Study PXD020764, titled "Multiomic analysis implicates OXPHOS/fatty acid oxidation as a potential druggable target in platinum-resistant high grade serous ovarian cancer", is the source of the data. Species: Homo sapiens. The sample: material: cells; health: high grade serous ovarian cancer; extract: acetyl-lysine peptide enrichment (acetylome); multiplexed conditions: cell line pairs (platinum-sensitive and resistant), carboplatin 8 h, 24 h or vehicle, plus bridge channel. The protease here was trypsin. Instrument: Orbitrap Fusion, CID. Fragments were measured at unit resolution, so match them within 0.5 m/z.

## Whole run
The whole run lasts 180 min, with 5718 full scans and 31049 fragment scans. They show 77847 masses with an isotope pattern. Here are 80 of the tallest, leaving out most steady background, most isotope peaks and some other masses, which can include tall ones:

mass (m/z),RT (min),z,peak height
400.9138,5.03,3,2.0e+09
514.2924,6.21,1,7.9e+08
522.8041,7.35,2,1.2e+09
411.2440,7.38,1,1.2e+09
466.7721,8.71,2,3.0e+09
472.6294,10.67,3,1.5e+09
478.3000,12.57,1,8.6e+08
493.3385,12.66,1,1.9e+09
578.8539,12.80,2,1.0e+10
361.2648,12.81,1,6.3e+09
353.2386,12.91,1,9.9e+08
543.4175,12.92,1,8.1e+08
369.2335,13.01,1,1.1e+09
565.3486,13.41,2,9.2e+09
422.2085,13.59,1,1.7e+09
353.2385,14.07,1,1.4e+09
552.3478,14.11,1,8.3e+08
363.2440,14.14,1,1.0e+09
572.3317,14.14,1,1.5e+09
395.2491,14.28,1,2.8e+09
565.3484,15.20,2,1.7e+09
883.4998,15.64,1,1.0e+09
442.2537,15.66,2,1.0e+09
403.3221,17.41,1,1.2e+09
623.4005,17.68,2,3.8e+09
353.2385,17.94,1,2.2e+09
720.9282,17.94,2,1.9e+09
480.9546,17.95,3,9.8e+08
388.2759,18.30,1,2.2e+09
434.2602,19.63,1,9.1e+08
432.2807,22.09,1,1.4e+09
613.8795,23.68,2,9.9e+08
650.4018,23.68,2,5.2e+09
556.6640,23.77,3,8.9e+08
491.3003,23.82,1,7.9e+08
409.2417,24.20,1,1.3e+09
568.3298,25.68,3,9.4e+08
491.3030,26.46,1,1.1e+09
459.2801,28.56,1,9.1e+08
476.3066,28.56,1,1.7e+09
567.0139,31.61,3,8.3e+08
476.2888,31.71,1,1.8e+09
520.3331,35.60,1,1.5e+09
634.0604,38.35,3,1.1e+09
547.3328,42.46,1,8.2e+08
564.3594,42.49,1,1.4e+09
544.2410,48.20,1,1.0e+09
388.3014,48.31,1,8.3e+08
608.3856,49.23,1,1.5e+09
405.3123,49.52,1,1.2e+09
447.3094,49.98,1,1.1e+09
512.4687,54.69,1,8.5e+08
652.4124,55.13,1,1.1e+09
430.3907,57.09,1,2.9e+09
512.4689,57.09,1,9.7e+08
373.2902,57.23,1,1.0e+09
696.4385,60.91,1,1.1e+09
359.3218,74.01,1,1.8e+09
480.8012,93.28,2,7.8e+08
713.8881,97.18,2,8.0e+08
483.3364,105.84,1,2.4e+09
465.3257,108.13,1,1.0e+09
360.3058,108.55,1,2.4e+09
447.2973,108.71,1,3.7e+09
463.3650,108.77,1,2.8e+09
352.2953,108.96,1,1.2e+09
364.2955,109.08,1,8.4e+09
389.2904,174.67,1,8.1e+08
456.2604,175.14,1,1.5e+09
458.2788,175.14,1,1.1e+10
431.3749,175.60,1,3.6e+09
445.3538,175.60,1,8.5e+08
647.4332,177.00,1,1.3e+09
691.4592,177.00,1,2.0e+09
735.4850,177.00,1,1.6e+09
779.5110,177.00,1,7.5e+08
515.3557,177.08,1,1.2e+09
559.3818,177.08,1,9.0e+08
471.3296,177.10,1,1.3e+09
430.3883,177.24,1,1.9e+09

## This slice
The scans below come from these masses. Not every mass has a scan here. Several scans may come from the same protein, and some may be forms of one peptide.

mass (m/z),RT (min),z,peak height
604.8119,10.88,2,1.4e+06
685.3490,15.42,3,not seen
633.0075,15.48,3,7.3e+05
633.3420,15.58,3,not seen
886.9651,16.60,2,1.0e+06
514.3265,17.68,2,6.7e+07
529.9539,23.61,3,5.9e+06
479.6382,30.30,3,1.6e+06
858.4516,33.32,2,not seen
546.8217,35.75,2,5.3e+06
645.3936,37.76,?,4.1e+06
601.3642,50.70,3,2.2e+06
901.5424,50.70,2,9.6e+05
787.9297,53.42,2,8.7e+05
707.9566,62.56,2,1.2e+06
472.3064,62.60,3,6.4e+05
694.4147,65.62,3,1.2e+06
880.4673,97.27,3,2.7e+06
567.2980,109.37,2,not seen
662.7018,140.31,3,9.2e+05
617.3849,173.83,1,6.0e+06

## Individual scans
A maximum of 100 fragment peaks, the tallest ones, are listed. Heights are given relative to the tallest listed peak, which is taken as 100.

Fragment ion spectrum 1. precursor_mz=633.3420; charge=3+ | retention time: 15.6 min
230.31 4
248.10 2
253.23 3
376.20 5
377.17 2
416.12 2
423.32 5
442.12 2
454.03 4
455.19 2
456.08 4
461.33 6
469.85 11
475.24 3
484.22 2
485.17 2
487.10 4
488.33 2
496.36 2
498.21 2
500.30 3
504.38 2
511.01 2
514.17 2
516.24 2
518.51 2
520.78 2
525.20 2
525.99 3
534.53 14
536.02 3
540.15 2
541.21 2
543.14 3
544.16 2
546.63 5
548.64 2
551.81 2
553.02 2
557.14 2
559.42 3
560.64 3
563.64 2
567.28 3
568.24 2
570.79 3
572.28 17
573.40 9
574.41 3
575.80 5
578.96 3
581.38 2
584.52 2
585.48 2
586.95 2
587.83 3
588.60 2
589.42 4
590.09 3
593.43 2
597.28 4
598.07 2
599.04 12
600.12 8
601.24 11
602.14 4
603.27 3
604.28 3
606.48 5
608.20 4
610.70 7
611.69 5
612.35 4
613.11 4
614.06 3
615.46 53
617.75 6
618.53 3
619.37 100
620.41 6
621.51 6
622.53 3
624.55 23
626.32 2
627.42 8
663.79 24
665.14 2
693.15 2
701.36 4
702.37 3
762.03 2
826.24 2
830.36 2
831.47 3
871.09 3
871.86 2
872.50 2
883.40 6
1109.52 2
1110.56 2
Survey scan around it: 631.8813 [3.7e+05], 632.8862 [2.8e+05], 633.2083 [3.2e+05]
Interpreted peaks: 376.20 is y1; 572.28 is y3; 701.36 is y4; 469.85 is b7 2+; 534.53 is b8 2+; 599.04 is b9 2+; 663.79 is b10 2+
Likeliest peptide: (+229.16)-AGEK(+42.01)GSHEEEPVK(+229.16) with an M+1 precursor 0.99
From: SWI/SNF-related matrix-associated actin-dependent regulator of chromatin subfamily E member 1-related (HMG20B, Q9P0W2)

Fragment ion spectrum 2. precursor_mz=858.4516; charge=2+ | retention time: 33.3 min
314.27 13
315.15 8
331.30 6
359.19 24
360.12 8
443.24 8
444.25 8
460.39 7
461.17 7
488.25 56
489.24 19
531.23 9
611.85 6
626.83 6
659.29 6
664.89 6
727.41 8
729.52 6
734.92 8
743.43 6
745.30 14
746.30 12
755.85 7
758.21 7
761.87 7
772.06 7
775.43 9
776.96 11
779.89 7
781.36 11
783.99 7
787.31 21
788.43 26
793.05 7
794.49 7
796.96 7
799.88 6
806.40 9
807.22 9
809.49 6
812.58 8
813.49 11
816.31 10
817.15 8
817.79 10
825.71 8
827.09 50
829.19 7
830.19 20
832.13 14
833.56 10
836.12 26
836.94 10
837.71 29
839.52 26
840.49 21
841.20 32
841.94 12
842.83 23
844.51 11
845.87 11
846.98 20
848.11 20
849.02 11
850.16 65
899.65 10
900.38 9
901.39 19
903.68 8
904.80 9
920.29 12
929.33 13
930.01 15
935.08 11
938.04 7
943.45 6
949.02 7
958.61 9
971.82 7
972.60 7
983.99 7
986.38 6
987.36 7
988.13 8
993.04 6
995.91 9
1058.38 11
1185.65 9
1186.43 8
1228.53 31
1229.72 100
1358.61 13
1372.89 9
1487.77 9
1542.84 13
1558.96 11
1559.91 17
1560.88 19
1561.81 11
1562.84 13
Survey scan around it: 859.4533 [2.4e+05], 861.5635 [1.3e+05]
Interpreted peaks: 444.25 is y3; 531.23 is y4; 659.29 is y5; 787.31 is y7; 900.38 is y8; 1228.53 is y11; 359.19 is b1; 488.25 is b2; 745.30 is b4; 816.31 is b5; 929.33 is b6; 986.38 is b7; 1185.65 is b9; 727.41 is b4-H2O; 331.30 is a1; 460.39 is a2; 788.43 is a5; 360.12 is b1 isotope; 489.24 is b2 isotope
Likeliest peptide: (+229.16)-EEPC(+57.02)ALGAQSVK(+42.01)R 0.99
From: Histone-lysine N-methyltransferase 2D (KMT2D, O14686)

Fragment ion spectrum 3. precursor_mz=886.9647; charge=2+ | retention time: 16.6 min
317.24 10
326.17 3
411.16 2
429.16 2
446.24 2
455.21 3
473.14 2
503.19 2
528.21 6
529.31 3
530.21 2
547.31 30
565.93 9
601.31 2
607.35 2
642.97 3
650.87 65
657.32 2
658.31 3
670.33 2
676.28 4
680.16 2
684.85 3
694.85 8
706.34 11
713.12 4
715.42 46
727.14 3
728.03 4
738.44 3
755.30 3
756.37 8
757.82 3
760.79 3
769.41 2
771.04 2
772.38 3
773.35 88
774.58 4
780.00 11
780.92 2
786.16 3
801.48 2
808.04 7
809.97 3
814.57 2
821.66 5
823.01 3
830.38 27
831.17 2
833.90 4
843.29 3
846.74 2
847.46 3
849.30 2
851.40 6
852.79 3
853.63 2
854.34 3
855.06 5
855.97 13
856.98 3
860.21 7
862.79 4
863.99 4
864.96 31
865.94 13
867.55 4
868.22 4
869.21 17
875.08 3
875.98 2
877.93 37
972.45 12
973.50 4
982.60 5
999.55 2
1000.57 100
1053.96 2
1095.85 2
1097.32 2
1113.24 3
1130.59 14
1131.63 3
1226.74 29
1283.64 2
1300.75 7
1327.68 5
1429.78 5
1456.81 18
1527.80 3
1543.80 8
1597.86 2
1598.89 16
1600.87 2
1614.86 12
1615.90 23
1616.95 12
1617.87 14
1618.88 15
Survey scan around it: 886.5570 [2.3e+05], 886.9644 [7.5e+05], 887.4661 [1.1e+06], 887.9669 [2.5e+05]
Interpreted peaks: 317.24 is y3; 446.24 is y4; 547.31 is y5; 676.28 is y6; 773.35 is y7; 1130.59 is y8; 565.93 is y8 2+; 1300.75 is y9; 650.87 is y9 2+; 1429.78 is y10; 715.42 is y10 2+; 780.00 is y11 2+; 830.38 is y12 2+; 473.14 is b4; 1000.57 is b6; 1226.74 is b8; 1327.68 is b9; 1456.81 is b10; 1527.80 is b11; 1598.89 is b12; 658.31 is y6-H2O; 756.37 is y7-NH3; 706.34 is y10-H2O 2+; 326.17 is b3-H2O; 455.21 is b4-H2O; 982.60 is b6-H2O; 877.93 is precursor-H2O 2+; 1131.63 is y8 isotope
Likeliest peptide: (+42.01)-ATEEK(+42.01)K(+229.16)PETEAAR 0.99
From: WD repeat-containing protein 5 (WDR5, P61964)

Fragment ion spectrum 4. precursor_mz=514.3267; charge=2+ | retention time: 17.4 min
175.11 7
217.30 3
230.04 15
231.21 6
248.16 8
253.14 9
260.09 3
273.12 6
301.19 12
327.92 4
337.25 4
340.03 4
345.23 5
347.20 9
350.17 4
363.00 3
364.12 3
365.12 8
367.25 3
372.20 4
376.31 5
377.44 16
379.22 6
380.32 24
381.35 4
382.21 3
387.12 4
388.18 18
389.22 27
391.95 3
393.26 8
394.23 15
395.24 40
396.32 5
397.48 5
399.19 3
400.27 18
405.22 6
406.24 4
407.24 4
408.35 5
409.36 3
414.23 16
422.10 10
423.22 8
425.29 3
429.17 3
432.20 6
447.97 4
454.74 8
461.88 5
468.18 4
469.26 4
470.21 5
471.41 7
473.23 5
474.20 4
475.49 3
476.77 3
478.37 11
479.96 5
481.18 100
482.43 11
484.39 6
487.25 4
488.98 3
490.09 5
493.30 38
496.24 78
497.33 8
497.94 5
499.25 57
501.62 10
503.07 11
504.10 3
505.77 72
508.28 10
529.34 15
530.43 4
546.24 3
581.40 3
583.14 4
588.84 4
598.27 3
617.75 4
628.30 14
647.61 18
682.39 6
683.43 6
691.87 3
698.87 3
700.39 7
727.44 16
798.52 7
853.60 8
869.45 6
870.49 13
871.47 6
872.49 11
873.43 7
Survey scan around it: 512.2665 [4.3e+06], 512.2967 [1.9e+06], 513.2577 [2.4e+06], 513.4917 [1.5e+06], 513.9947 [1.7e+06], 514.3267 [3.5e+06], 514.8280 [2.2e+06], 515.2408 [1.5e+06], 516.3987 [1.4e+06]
Interpreted peaks: 175.11 is y1; 345.23 is y2; 432.20 is y3; 529.34 is y4; 628.30 is y5; 727.44 is y6; 301.19 is b1; 400.27 is b2; 499.25 is b3; 683.43 is b5; 853.60 is b6; 414.23 is y3-H2O; 481.18 is b3-H2O; 471.41 is a3; 505.77 is precursor-H2O 2+; 530.43 is y4 isotope
Likeliest peptide: (+229.16)-AVVPSK(+42.01)R 0.95
From: Heterogeneous nuclear ribonucleoproteins C1/C2 (HNRNPC, P07910) (or a close relative)

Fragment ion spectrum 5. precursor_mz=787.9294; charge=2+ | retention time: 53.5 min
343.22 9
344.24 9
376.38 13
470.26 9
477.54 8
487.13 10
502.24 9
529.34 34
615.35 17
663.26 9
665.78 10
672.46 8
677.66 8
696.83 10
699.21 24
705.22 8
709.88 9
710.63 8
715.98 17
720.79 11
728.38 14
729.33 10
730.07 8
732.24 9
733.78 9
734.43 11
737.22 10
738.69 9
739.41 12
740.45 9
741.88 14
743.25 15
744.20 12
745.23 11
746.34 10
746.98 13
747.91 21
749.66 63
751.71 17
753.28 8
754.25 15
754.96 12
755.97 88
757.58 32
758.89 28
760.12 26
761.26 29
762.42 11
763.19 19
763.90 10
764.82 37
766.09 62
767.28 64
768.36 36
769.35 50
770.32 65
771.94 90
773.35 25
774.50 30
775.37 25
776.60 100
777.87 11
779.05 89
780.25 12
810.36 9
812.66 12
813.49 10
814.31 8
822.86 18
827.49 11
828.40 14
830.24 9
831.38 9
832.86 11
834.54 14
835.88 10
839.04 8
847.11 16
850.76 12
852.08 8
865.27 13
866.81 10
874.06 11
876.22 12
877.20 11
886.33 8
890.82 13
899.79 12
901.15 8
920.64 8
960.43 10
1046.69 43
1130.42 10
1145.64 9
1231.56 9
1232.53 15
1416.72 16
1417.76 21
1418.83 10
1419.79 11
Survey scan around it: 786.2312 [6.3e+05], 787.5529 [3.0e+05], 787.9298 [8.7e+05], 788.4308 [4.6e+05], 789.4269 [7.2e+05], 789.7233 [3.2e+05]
Interpreted peaks: 663.26 is y5; 1046.69 is y8; 1232.53 is y10; 343.22 is b1; 529.34 is b3; 779.05 is precursor-H2O 2+
Likeliest peptide: (+229.16)-LADK(+42.01)VNSSWQR 0.85
From: Pyridoxal phosphate homeostasis protein (PLPBP, O94903)

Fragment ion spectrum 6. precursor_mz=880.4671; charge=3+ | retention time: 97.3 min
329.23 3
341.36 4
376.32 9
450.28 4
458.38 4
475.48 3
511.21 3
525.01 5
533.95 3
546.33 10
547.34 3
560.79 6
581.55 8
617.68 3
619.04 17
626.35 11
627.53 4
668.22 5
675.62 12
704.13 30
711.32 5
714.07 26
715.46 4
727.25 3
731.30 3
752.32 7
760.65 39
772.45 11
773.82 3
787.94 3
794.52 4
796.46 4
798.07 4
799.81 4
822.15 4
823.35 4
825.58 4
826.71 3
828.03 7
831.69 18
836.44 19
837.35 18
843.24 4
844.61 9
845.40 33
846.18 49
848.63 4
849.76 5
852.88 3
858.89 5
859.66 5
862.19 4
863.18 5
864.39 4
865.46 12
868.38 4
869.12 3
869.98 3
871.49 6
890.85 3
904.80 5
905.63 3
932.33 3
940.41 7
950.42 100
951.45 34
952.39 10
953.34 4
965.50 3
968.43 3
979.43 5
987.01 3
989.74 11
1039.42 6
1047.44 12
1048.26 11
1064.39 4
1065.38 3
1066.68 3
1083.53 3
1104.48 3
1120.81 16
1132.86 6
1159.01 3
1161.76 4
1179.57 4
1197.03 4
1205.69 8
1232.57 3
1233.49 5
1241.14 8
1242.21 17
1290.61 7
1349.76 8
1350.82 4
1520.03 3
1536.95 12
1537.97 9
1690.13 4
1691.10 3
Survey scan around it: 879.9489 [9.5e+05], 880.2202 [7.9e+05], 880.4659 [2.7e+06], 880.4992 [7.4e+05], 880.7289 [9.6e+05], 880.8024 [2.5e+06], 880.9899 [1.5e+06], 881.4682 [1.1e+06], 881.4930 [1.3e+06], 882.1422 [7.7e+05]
Interpreted peaks: 450.28 is y4; 668.22 is y6; 796.46 is y7; 950.42 is y9; 1120.81 is y10; 1290.61 is y12; 329.23 is b1; 458.38 is b2; 626.35 is b4; 794.52 is b6; 865.46 is b7; 979.43 is b8; 1066.68 is b9; 1179.57 is b10; 619.04 is b11 2+; 1349.76 is b12; 675.62 is b12 2+; 704.13 is b13 2+; 1520.03 is b14; 760.65 is b14 2+; 1690.13 is b15; 845.40 is b15 2+; 836.44 is b15-H2O 2+ or y8-NH3; 627.53 is b4 isotope; 951.45 is y9 isotope; 1350.82 is b12 isotope; 1691.10 is b15 isotope
Likeliest peptide: (+229.16)-VEPAPAANSLGLGLK(+42.01)PGQSMMGSR 0.99
From: Histone-lysine N-methyltransferase 2D (KMT2D, O14686)

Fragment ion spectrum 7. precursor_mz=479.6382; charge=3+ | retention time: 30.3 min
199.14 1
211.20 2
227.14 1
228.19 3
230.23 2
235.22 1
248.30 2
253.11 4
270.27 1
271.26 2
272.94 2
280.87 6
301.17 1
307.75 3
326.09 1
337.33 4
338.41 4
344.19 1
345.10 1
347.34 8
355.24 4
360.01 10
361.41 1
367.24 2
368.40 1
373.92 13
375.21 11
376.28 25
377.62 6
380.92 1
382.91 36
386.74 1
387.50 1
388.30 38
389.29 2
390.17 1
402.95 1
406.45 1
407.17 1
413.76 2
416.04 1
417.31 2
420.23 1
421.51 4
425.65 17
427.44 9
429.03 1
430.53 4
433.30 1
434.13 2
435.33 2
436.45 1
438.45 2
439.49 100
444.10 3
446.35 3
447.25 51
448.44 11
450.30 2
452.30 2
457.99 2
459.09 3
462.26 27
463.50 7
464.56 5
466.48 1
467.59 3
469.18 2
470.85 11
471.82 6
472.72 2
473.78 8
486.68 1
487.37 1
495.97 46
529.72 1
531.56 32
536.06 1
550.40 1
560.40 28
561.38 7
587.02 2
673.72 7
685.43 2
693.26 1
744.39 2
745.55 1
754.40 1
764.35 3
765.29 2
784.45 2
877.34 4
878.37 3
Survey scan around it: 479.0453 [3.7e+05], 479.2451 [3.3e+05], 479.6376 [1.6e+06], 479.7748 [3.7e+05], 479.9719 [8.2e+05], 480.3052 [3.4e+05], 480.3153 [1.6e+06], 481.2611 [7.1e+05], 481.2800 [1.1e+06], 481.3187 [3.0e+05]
Interpreted peaks: 376.28 is y1; 447.25 is y2; 560.40 is y3; 280.87 is y3 2+; 337.33 is y4 2+; 347.34 is b4 2+; 764.35 is b5; 382.91 is b5 2+; 439.49 is b6 2+; 495.97 is b7 2+; 531.56 is b8 2+; 373.92 is b5-H2O 2+; 473.78 is precursor-H2O 3+; 448.44 is y2 isotope; 561.38 is y3 isotope; 765.29 is b5 isotope
Likeliest peptide: (+229.16)-HQPTAIIAK(+229.16) 0.99
From: Transketolase (TKT, P29401)

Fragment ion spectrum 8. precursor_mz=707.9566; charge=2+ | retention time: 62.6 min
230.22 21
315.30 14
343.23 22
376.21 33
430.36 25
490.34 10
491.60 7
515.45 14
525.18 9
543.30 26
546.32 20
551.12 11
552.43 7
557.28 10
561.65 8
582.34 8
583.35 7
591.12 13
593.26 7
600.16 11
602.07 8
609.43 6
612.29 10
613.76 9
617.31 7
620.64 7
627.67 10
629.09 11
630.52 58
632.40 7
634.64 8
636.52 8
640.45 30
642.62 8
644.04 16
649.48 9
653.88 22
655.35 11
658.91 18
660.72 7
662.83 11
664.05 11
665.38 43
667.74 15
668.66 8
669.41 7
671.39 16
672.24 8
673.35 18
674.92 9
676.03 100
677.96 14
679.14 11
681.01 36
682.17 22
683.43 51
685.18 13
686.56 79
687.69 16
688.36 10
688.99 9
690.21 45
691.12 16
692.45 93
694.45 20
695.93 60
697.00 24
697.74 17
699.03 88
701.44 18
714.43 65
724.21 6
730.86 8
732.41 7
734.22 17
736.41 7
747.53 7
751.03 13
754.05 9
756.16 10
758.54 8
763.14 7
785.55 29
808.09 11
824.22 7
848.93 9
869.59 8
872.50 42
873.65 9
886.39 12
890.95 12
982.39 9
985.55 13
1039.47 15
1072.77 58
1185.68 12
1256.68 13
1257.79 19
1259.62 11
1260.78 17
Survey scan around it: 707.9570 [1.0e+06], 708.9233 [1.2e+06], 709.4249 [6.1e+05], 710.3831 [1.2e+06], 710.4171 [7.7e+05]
Interpreted peaks: 376.21 is y1; 546.32 is y2; 617.31 is y3; 714.43 is y4; 785.55 is y5; 872.50 is y6; 985.55 is y7; 1072.77 is y8; 343.23 is b1; 430.36 is b2; 543.30 is b3; 630.52 is b4; 701.44 is b5; 869.59 is b7; 612.29 is b4-H2O; 683.43 is b5-H2O; 315.30 is a1; 515.45 is a3; 699.03 is precursor-H2O 2+; 873.65 is y6 isotope
Likeliest peptide: (+229.16)-ISLSAPAK(+42.01)K(+229.16) 0.99
From: E3 ubiquitin-protein ligase RBBP6 (RBBP6, Q7Z6E9)

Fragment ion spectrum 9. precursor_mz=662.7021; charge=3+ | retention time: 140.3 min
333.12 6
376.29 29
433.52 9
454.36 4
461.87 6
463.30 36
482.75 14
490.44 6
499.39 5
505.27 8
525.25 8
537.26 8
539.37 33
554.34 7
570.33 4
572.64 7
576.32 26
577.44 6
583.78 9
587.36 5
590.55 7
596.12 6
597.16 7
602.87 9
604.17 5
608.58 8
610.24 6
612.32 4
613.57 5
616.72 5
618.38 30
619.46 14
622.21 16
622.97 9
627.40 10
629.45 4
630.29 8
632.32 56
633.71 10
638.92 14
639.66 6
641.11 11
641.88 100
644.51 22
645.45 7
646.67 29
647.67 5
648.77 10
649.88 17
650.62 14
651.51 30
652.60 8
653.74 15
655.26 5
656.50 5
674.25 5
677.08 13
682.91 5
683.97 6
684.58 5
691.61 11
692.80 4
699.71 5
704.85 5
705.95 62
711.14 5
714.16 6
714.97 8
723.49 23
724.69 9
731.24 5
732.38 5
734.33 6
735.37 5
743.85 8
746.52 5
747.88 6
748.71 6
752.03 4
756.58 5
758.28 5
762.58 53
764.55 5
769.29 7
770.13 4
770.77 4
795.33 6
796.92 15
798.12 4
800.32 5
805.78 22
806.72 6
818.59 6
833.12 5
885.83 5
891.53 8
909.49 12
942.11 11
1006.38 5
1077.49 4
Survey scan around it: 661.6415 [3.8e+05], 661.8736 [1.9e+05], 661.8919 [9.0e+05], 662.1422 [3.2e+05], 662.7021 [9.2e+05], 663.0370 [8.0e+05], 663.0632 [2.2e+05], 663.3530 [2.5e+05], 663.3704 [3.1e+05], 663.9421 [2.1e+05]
Interpreted peaks: 376.29 is y1; 463.30 is y2; 576.32 is y3; 723.49 is y4; 909.49 is y5; 482.75 is b6 2+; 1077.49 is b7; 539.37 is b7 2+; 632.32 is b8 2+; 705.95 is b9 2+; 762.58 is b10 2+; 891.53 is y5-H2O; 796.92 is b11-H2O 2+; 577.44 is y3 isotope
Likeliest peptide: (+229.16)-ETHYFGLWFLSK(+229.16) 0.99
From: Tyrosine-protein phosphatase non-receptor type 14 (PTPN14, Q15678)

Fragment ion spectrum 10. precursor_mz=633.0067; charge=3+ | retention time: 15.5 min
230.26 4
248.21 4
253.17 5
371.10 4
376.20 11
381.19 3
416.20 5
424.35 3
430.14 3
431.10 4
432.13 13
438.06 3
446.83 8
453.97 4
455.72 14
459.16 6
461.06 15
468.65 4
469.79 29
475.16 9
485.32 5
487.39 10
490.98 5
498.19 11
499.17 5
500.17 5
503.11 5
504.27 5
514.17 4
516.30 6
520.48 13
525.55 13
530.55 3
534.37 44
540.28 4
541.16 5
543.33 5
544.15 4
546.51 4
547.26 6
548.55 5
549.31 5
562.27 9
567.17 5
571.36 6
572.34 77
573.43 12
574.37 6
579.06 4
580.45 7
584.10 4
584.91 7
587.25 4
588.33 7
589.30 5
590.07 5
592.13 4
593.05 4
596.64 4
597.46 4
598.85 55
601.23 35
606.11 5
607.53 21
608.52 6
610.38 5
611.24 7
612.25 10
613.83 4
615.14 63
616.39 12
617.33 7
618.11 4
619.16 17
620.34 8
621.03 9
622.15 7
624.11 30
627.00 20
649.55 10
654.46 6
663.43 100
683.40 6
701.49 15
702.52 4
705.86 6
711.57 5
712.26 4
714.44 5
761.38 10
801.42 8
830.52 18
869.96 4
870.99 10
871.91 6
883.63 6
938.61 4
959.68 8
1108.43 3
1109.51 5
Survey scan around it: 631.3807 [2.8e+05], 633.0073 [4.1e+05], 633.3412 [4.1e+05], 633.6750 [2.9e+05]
Interpreted peaks: 376.20 is y1; 572.34 is y3; 701.49 is y4; 830.52 is y5; 959.68 is y6; 621.03 is y9 2+; 487.39 is b3; 714.44 is b5; 801.42 is b6; 938.61 is b7; 469.79 is b7 2+; 534.37 is b8 2+; 598.85 is b9 2+; 663.43 is b10 2+; 461.06 is b7-H2O 2+; 525.55 is b8-H2O 2+; 475.16 is b11 3+ or y2; 761.38 is b12 2+ or y11-H2O 2+; 627.00 is precursor-H2O 3+; 573.43 is y3 isotope; 702.52 is y4 isotope
Likeliest peptide: (+229.16)-AGEK(+42.01)GSHEEEPVK(+229.16) 0.99
From: SWI/SNF-related matrix-associated actin-dependent regulator of chromatin subfamily E member 1-related (HMG20B, Q9P0W2)

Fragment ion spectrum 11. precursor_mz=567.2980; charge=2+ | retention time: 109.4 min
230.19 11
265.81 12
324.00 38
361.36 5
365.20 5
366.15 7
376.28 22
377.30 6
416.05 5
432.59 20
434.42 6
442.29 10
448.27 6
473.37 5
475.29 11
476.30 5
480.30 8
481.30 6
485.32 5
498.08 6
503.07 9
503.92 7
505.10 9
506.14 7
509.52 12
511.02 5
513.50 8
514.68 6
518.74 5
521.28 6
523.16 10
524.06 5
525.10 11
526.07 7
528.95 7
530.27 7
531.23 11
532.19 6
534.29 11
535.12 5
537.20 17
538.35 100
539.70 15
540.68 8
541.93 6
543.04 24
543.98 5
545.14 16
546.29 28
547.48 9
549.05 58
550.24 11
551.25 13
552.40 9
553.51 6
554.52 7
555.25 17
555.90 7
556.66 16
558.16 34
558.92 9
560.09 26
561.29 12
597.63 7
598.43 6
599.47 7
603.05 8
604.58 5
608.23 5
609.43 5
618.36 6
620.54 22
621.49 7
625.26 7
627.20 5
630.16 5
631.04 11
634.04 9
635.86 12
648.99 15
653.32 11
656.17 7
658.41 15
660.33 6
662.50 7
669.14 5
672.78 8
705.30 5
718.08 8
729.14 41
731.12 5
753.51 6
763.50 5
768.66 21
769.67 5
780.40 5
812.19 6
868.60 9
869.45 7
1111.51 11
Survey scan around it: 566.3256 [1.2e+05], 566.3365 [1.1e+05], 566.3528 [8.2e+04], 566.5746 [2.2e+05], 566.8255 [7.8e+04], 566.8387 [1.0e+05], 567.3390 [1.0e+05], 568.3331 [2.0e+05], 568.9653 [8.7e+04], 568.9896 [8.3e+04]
Interpreted peaks: no assignments
Likeliest peptide: unknown

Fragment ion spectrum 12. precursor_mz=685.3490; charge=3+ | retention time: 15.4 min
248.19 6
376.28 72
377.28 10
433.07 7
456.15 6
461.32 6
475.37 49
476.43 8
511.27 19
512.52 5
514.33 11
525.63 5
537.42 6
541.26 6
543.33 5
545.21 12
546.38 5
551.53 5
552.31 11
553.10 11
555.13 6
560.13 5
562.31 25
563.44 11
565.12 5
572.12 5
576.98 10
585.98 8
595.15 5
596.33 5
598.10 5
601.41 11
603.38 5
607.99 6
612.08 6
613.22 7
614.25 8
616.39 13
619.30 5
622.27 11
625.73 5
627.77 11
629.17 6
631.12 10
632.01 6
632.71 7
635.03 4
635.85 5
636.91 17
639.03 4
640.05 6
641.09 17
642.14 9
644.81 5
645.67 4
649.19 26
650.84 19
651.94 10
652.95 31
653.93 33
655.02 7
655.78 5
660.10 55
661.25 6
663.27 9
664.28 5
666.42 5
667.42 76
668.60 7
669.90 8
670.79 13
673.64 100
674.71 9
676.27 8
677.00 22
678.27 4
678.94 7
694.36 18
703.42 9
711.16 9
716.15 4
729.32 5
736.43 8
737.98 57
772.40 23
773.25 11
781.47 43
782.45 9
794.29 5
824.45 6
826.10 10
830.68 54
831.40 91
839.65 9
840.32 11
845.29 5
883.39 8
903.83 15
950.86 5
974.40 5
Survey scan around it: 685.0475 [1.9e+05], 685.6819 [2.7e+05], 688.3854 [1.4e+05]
Interpreted peaks: 376.28 is y1; 475.37 is y2; 562.31 is y3; 649.19 is y4; 736.43 is y5; 845.29 is b5; 974.40 is b6; 552.31 is b7 2+; 616.39 is b8 2+; 660.10 is b9 2+; 703.42 is b10 2+; 840.32 is b13 2+; 650.84 is b9-H2O 2+; 694.36 is b10-H2O 2+; 737.98 is b11-H2O 2+; 781.47 is b12-H2O 2+; 601.41 is a3; 377.28 is y1 isotope; 563.44 is y3 isotope
Likeliest peptide: (+229.16)-NDK(+42.01)SEEEQSSSSVK(+229.16) 0.99
From: Heterogeneous nuclear ribonucleoproteins C1/C2 (HNRNPC, P07910)

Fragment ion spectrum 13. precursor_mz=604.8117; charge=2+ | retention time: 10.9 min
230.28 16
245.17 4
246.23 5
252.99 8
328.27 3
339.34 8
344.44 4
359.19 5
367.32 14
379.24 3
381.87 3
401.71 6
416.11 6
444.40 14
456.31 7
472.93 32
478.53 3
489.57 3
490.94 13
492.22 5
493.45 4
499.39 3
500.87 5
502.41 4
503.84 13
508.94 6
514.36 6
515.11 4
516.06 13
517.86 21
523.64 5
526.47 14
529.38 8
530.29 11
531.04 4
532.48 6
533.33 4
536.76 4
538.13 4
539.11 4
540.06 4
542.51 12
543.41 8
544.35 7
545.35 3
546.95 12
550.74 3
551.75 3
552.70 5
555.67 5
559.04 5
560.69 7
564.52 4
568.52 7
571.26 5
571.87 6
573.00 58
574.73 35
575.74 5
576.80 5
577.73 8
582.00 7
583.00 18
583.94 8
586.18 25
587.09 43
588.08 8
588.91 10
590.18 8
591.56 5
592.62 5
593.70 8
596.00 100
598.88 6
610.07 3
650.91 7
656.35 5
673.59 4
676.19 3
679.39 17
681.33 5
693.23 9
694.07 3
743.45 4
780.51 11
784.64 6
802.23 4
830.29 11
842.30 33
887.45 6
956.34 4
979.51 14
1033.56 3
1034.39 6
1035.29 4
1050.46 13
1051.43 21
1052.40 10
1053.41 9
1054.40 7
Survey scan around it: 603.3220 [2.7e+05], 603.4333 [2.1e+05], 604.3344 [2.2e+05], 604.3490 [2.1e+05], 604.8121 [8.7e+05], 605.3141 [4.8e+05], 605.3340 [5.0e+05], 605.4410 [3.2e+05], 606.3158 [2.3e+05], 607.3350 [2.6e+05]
Interpreted peaks: 379.24 is y3; 516.06 is y4; 679.39 is y5; 842.30 is y6; 367.32 is b1; 530.29 is b2; 693.23 is b3; 830.29 is b4; 887.45 is b5; 444.40 is b5 2+; 1034.39 is b6; 517.86 is b6 2+; 596.00 is precursor-H2O 2+; 694.07 is b3 isotope; 1035.29 is b6 isotope
Likeliest peptide: (+229.16)-HYYHGFR 0.95
From: Mitochondrial proton/calcium exchanger protein (LETM1, O95202)

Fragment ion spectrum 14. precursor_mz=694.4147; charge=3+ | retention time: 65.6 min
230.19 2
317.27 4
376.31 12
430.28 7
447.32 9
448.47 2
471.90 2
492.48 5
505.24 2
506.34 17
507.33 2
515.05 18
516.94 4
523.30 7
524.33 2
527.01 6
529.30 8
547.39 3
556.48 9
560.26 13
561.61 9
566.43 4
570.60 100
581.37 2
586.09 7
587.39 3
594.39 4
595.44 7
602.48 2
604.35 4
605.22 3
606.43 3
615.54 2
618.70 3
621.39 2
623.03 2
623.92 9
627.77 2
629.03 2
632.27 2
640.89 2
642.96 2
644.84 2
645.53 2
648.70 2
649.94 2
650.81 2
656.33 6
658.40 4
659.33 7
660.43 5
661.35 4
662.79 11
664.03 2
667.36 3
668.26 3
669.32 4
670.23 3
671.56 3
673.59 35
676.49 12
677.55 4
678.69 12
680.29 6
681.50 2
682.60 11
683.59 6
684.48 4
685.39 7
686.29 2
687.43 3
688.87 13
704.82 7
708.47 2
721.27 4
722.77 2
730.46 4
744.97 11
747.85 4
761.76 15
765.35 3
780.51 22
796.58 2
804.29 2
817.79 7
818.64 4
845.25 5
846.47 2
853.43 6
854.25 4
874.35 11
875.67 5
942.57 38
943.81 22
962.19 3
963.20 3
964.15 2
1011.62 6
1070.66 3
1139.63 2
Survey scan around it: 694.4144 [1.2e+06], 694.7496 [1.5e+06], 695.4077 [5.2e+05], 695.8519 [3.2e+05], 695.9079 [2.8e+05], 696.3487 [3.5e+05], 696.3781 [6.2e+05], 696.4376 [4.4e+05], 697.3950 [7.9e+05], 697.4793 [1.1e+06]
Relative to scan 7, the neutral mass is about 644.33 Da heavier. Shared peaks include that scan's y1, y2 and y3. Moved by the same mass, divided by the ion's charge: that scan's b6 2+ to 761.76 (b12 2+ here).
Interpreted peaks: 376.31 is y1; 447.32 is y2; 560.26 is y3; 673.59 is y4; 942.57 is y7; 1070.66 is y8; 505.24 is b3; 874.35 is b6; 1011.62 is b7; 506.34 is b7 2+; 1139.63 is b8; 570.60 is b8 2+; 761.76 is b12 2+; 561.61 is b8-H2O 2+; 676.49 is a5
Likeliest peptide: (+229.16)-AFGQAK(+42.01)HQPTAIIAK(+229.16) 0.99
From: Transketolase (TKT, P29401)

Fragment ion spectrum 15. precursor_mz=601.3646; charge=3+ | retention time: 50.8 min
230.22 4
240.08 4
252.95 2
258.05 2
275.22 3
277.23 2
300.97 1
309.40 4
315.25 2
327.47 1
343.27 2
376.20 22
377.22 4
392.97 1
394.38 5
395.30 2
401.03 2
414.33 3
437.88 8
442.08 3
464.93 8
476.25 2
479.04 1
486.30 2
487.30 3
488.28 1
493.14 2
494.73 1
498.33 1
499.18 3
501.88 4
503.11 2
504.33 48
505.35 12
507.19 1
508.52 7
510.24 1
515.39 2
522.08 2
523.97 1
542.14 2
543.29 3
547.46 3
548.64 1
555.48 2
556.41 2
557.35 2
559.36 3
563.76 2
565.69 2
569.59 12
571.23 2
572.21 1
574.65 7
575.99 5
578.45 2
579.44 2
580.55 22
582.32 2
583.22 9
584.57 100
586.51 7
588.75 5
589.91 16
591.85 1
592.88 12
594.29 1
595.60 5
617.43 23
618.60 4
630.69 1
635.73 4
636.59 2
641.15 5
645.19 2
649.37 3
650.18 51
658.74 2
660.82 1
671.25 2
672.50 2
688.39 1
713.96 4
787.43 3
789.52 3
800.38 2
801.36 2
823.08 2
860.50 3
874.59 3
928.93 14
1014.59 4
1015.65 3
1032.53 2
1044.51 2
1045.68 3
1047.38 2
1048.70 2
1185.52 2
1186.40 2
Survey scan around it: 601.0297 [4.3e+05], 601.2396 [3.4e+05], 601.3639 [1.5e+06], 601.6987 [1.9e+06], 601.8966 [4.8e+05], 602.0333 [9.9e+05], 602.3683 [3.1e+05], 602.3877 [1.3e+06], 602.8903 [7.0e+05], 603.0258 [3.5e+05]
Interpreted peaks: 376.20 is y1; 504.33 is y2; 617.43 is y3; 787.43 is y4; 874.59 is y5; 437.88 is y5 2+; 501.88 is y6 2+; 343.27 is b1; 543.29 is b3; 672.50 is b4; 464.93 is b6 2+; 1185.52 is b8; 650.18 is b9 2+; 713.96 is b10 2+; 486.30 is y2-H2O; 584.57 is b8-H2O 2+; 414.33 is a2; 377.22 is y1 isotope; 505.35 is y2 isotope; 618.60 is y3 isotope
Likeliest peptide: (+229.16)-LVTEQQSK(+42.01)IQK(+229.16) 0.99
From: Histone-lysine N-methyltransferase 2D (KMT2D, O14686)

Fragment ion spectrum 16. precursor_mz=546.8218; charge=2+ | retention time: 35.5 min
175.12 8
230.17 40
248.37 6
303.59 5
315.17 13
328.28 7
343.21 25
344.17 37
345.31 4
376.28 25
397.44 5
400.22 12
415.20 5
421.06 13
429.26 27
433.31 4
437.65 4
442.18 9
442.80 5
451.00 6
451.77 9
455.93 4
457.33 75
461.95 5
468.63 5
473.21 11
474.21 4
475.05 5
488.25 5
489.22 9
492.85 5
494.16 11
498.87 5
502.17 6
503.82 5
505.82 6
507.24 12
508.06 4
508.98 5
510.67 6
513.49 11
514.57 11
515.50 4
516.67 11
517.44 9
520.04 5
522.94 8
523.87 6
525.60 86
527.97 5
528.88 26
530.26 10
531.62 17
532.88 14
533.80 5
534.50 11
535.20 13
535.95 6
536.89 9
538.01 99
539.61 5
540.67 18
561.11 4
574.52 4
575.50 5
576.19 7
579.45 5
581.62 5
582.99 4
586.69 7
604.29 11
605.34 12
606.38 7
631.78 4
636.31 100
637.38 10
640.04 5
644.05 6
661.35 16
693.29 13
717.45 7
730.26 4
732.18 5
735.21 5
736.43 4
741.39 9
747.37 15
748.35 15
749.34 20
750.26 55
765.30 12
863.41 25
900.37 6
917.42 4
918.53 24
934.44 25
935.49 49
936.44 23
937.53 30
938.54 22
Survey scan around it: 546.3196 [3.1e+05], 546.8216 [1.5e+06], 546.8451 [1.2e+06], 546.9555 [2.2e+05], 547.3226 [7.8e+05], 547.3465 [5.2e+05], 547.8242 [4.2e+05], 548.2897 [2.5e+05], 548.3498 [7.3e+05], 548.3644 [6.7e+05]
Interpreted peaks: 175.12 is y1; 489.22 is y4; 636.31 is y5; 693.29 is y6; 750.26 is y7; 343.21 is b1; 400.22 is b2; 457.33 is b3; 604.29 is b4; 661.35 is b5; 918.53 is b7; 415.20 is y3-NH3; 315.17 is a1; 429.26 is a3; 538.01 is precursor-H2O 2+; 637.38 is y5 isotope
Likeliest peptide: (+229.16)-LGGFGSK(+42.01)R 0.99
From: Chromodomain-helicase-DNA-binding protein 4 (CHD4, Q14839)

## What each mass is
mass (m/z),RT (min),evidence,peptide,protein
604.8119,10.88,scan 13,(+229.16)-HYYHGFR,LETM1
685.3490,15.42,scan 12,(+229.16)-NDK(+42.01)SEEEQSSSSVK(+229.16),HNRNPC
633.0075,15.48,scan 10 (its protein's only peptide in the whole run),(+229.16)-AGEK(+42.01)GSHEEEPVK(+229.16),HMG20B (rests on one peptide)
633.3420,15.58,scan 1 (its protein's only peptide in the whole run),(+229.16)-AGEK(+42.01)GSHEEEPVK(+229.16) with an M+1 precursor,HMG20B (rests on one peptide)
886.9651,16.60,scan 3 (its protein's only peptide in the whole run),(+42.01)-ATEEK(+42.01)K(+229.16)PETEAAR,WDR5 (rests on one peptide)
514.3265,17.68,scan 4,(+229.16)-AVVPSK(+42.01)R,HNRNPC (or a close relative)
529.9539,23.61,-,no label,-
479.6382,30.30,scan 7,(+229.16)-HQPTAIIAK(+229.16),TKT
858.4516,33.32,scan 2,(+229.16)-EEPC(+57.02)ALGAQSVK(+42.01)R,KMT2D
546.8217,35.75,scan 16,(+229.16)-LGGFGSK(+42.01)R,CHD4
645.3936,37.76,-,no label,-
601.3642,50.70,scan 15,(+229.16)-LVTEQQSK(+42.01)IQK(+229.16),KMT2D
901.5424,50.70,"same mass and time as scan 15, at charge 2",(+229.16)-LVTEQQSK(+42.01)IQK(+229.16),KMT2D
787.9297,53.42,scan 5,(+229.16)-LADK(+42.01)VNSSWQR,PLPBP
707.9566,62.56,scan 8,(+229.16)-ISLSAPAK(+42.01)K(+229.16),RBBP6
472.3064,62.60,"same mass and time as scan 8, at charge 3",(+229.16)-ISLSAPAK(+42.01)K(+229.16),RBBP6
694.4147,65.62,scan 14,(+229.16)-AFGQAK(+42.01)HQPTAIIAK(+229.16),TKT
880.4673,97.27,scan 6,(+229.16)-VEPAPAANSLGLGLK(+42.01)PGQSMMGSR,KMT2D
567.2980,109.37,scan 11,no label,-
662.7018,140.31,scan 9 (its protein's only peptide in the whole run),(+229.16)-ETHYFGLWFLSK(+229.16),PTPN14 (rests on one peptide)
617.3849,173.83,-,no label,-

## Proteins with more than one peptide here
- Scans 2, 6 and 15: 3 peptides of Histone-lysine N-methyltransferase 2D (KMT2D, O14686). These scans cover residues 3141-3164, 3566-3576 and 4421-4433 of its 5537 residues.
- Scans 4 and 12: 2 peptides of Heterogeneous nuclear ribonucleoproteins C1/C2 (HNRNPC, P07910). These scans cover residues 152-158 and 230-243 of its 306 residues. 1 of the peptides could also come from a close relative.
- Scans 7 and 14: 2 peptides of Transketolase (TKT, P29401). These scans cover residues 227-241 of its 623 residues.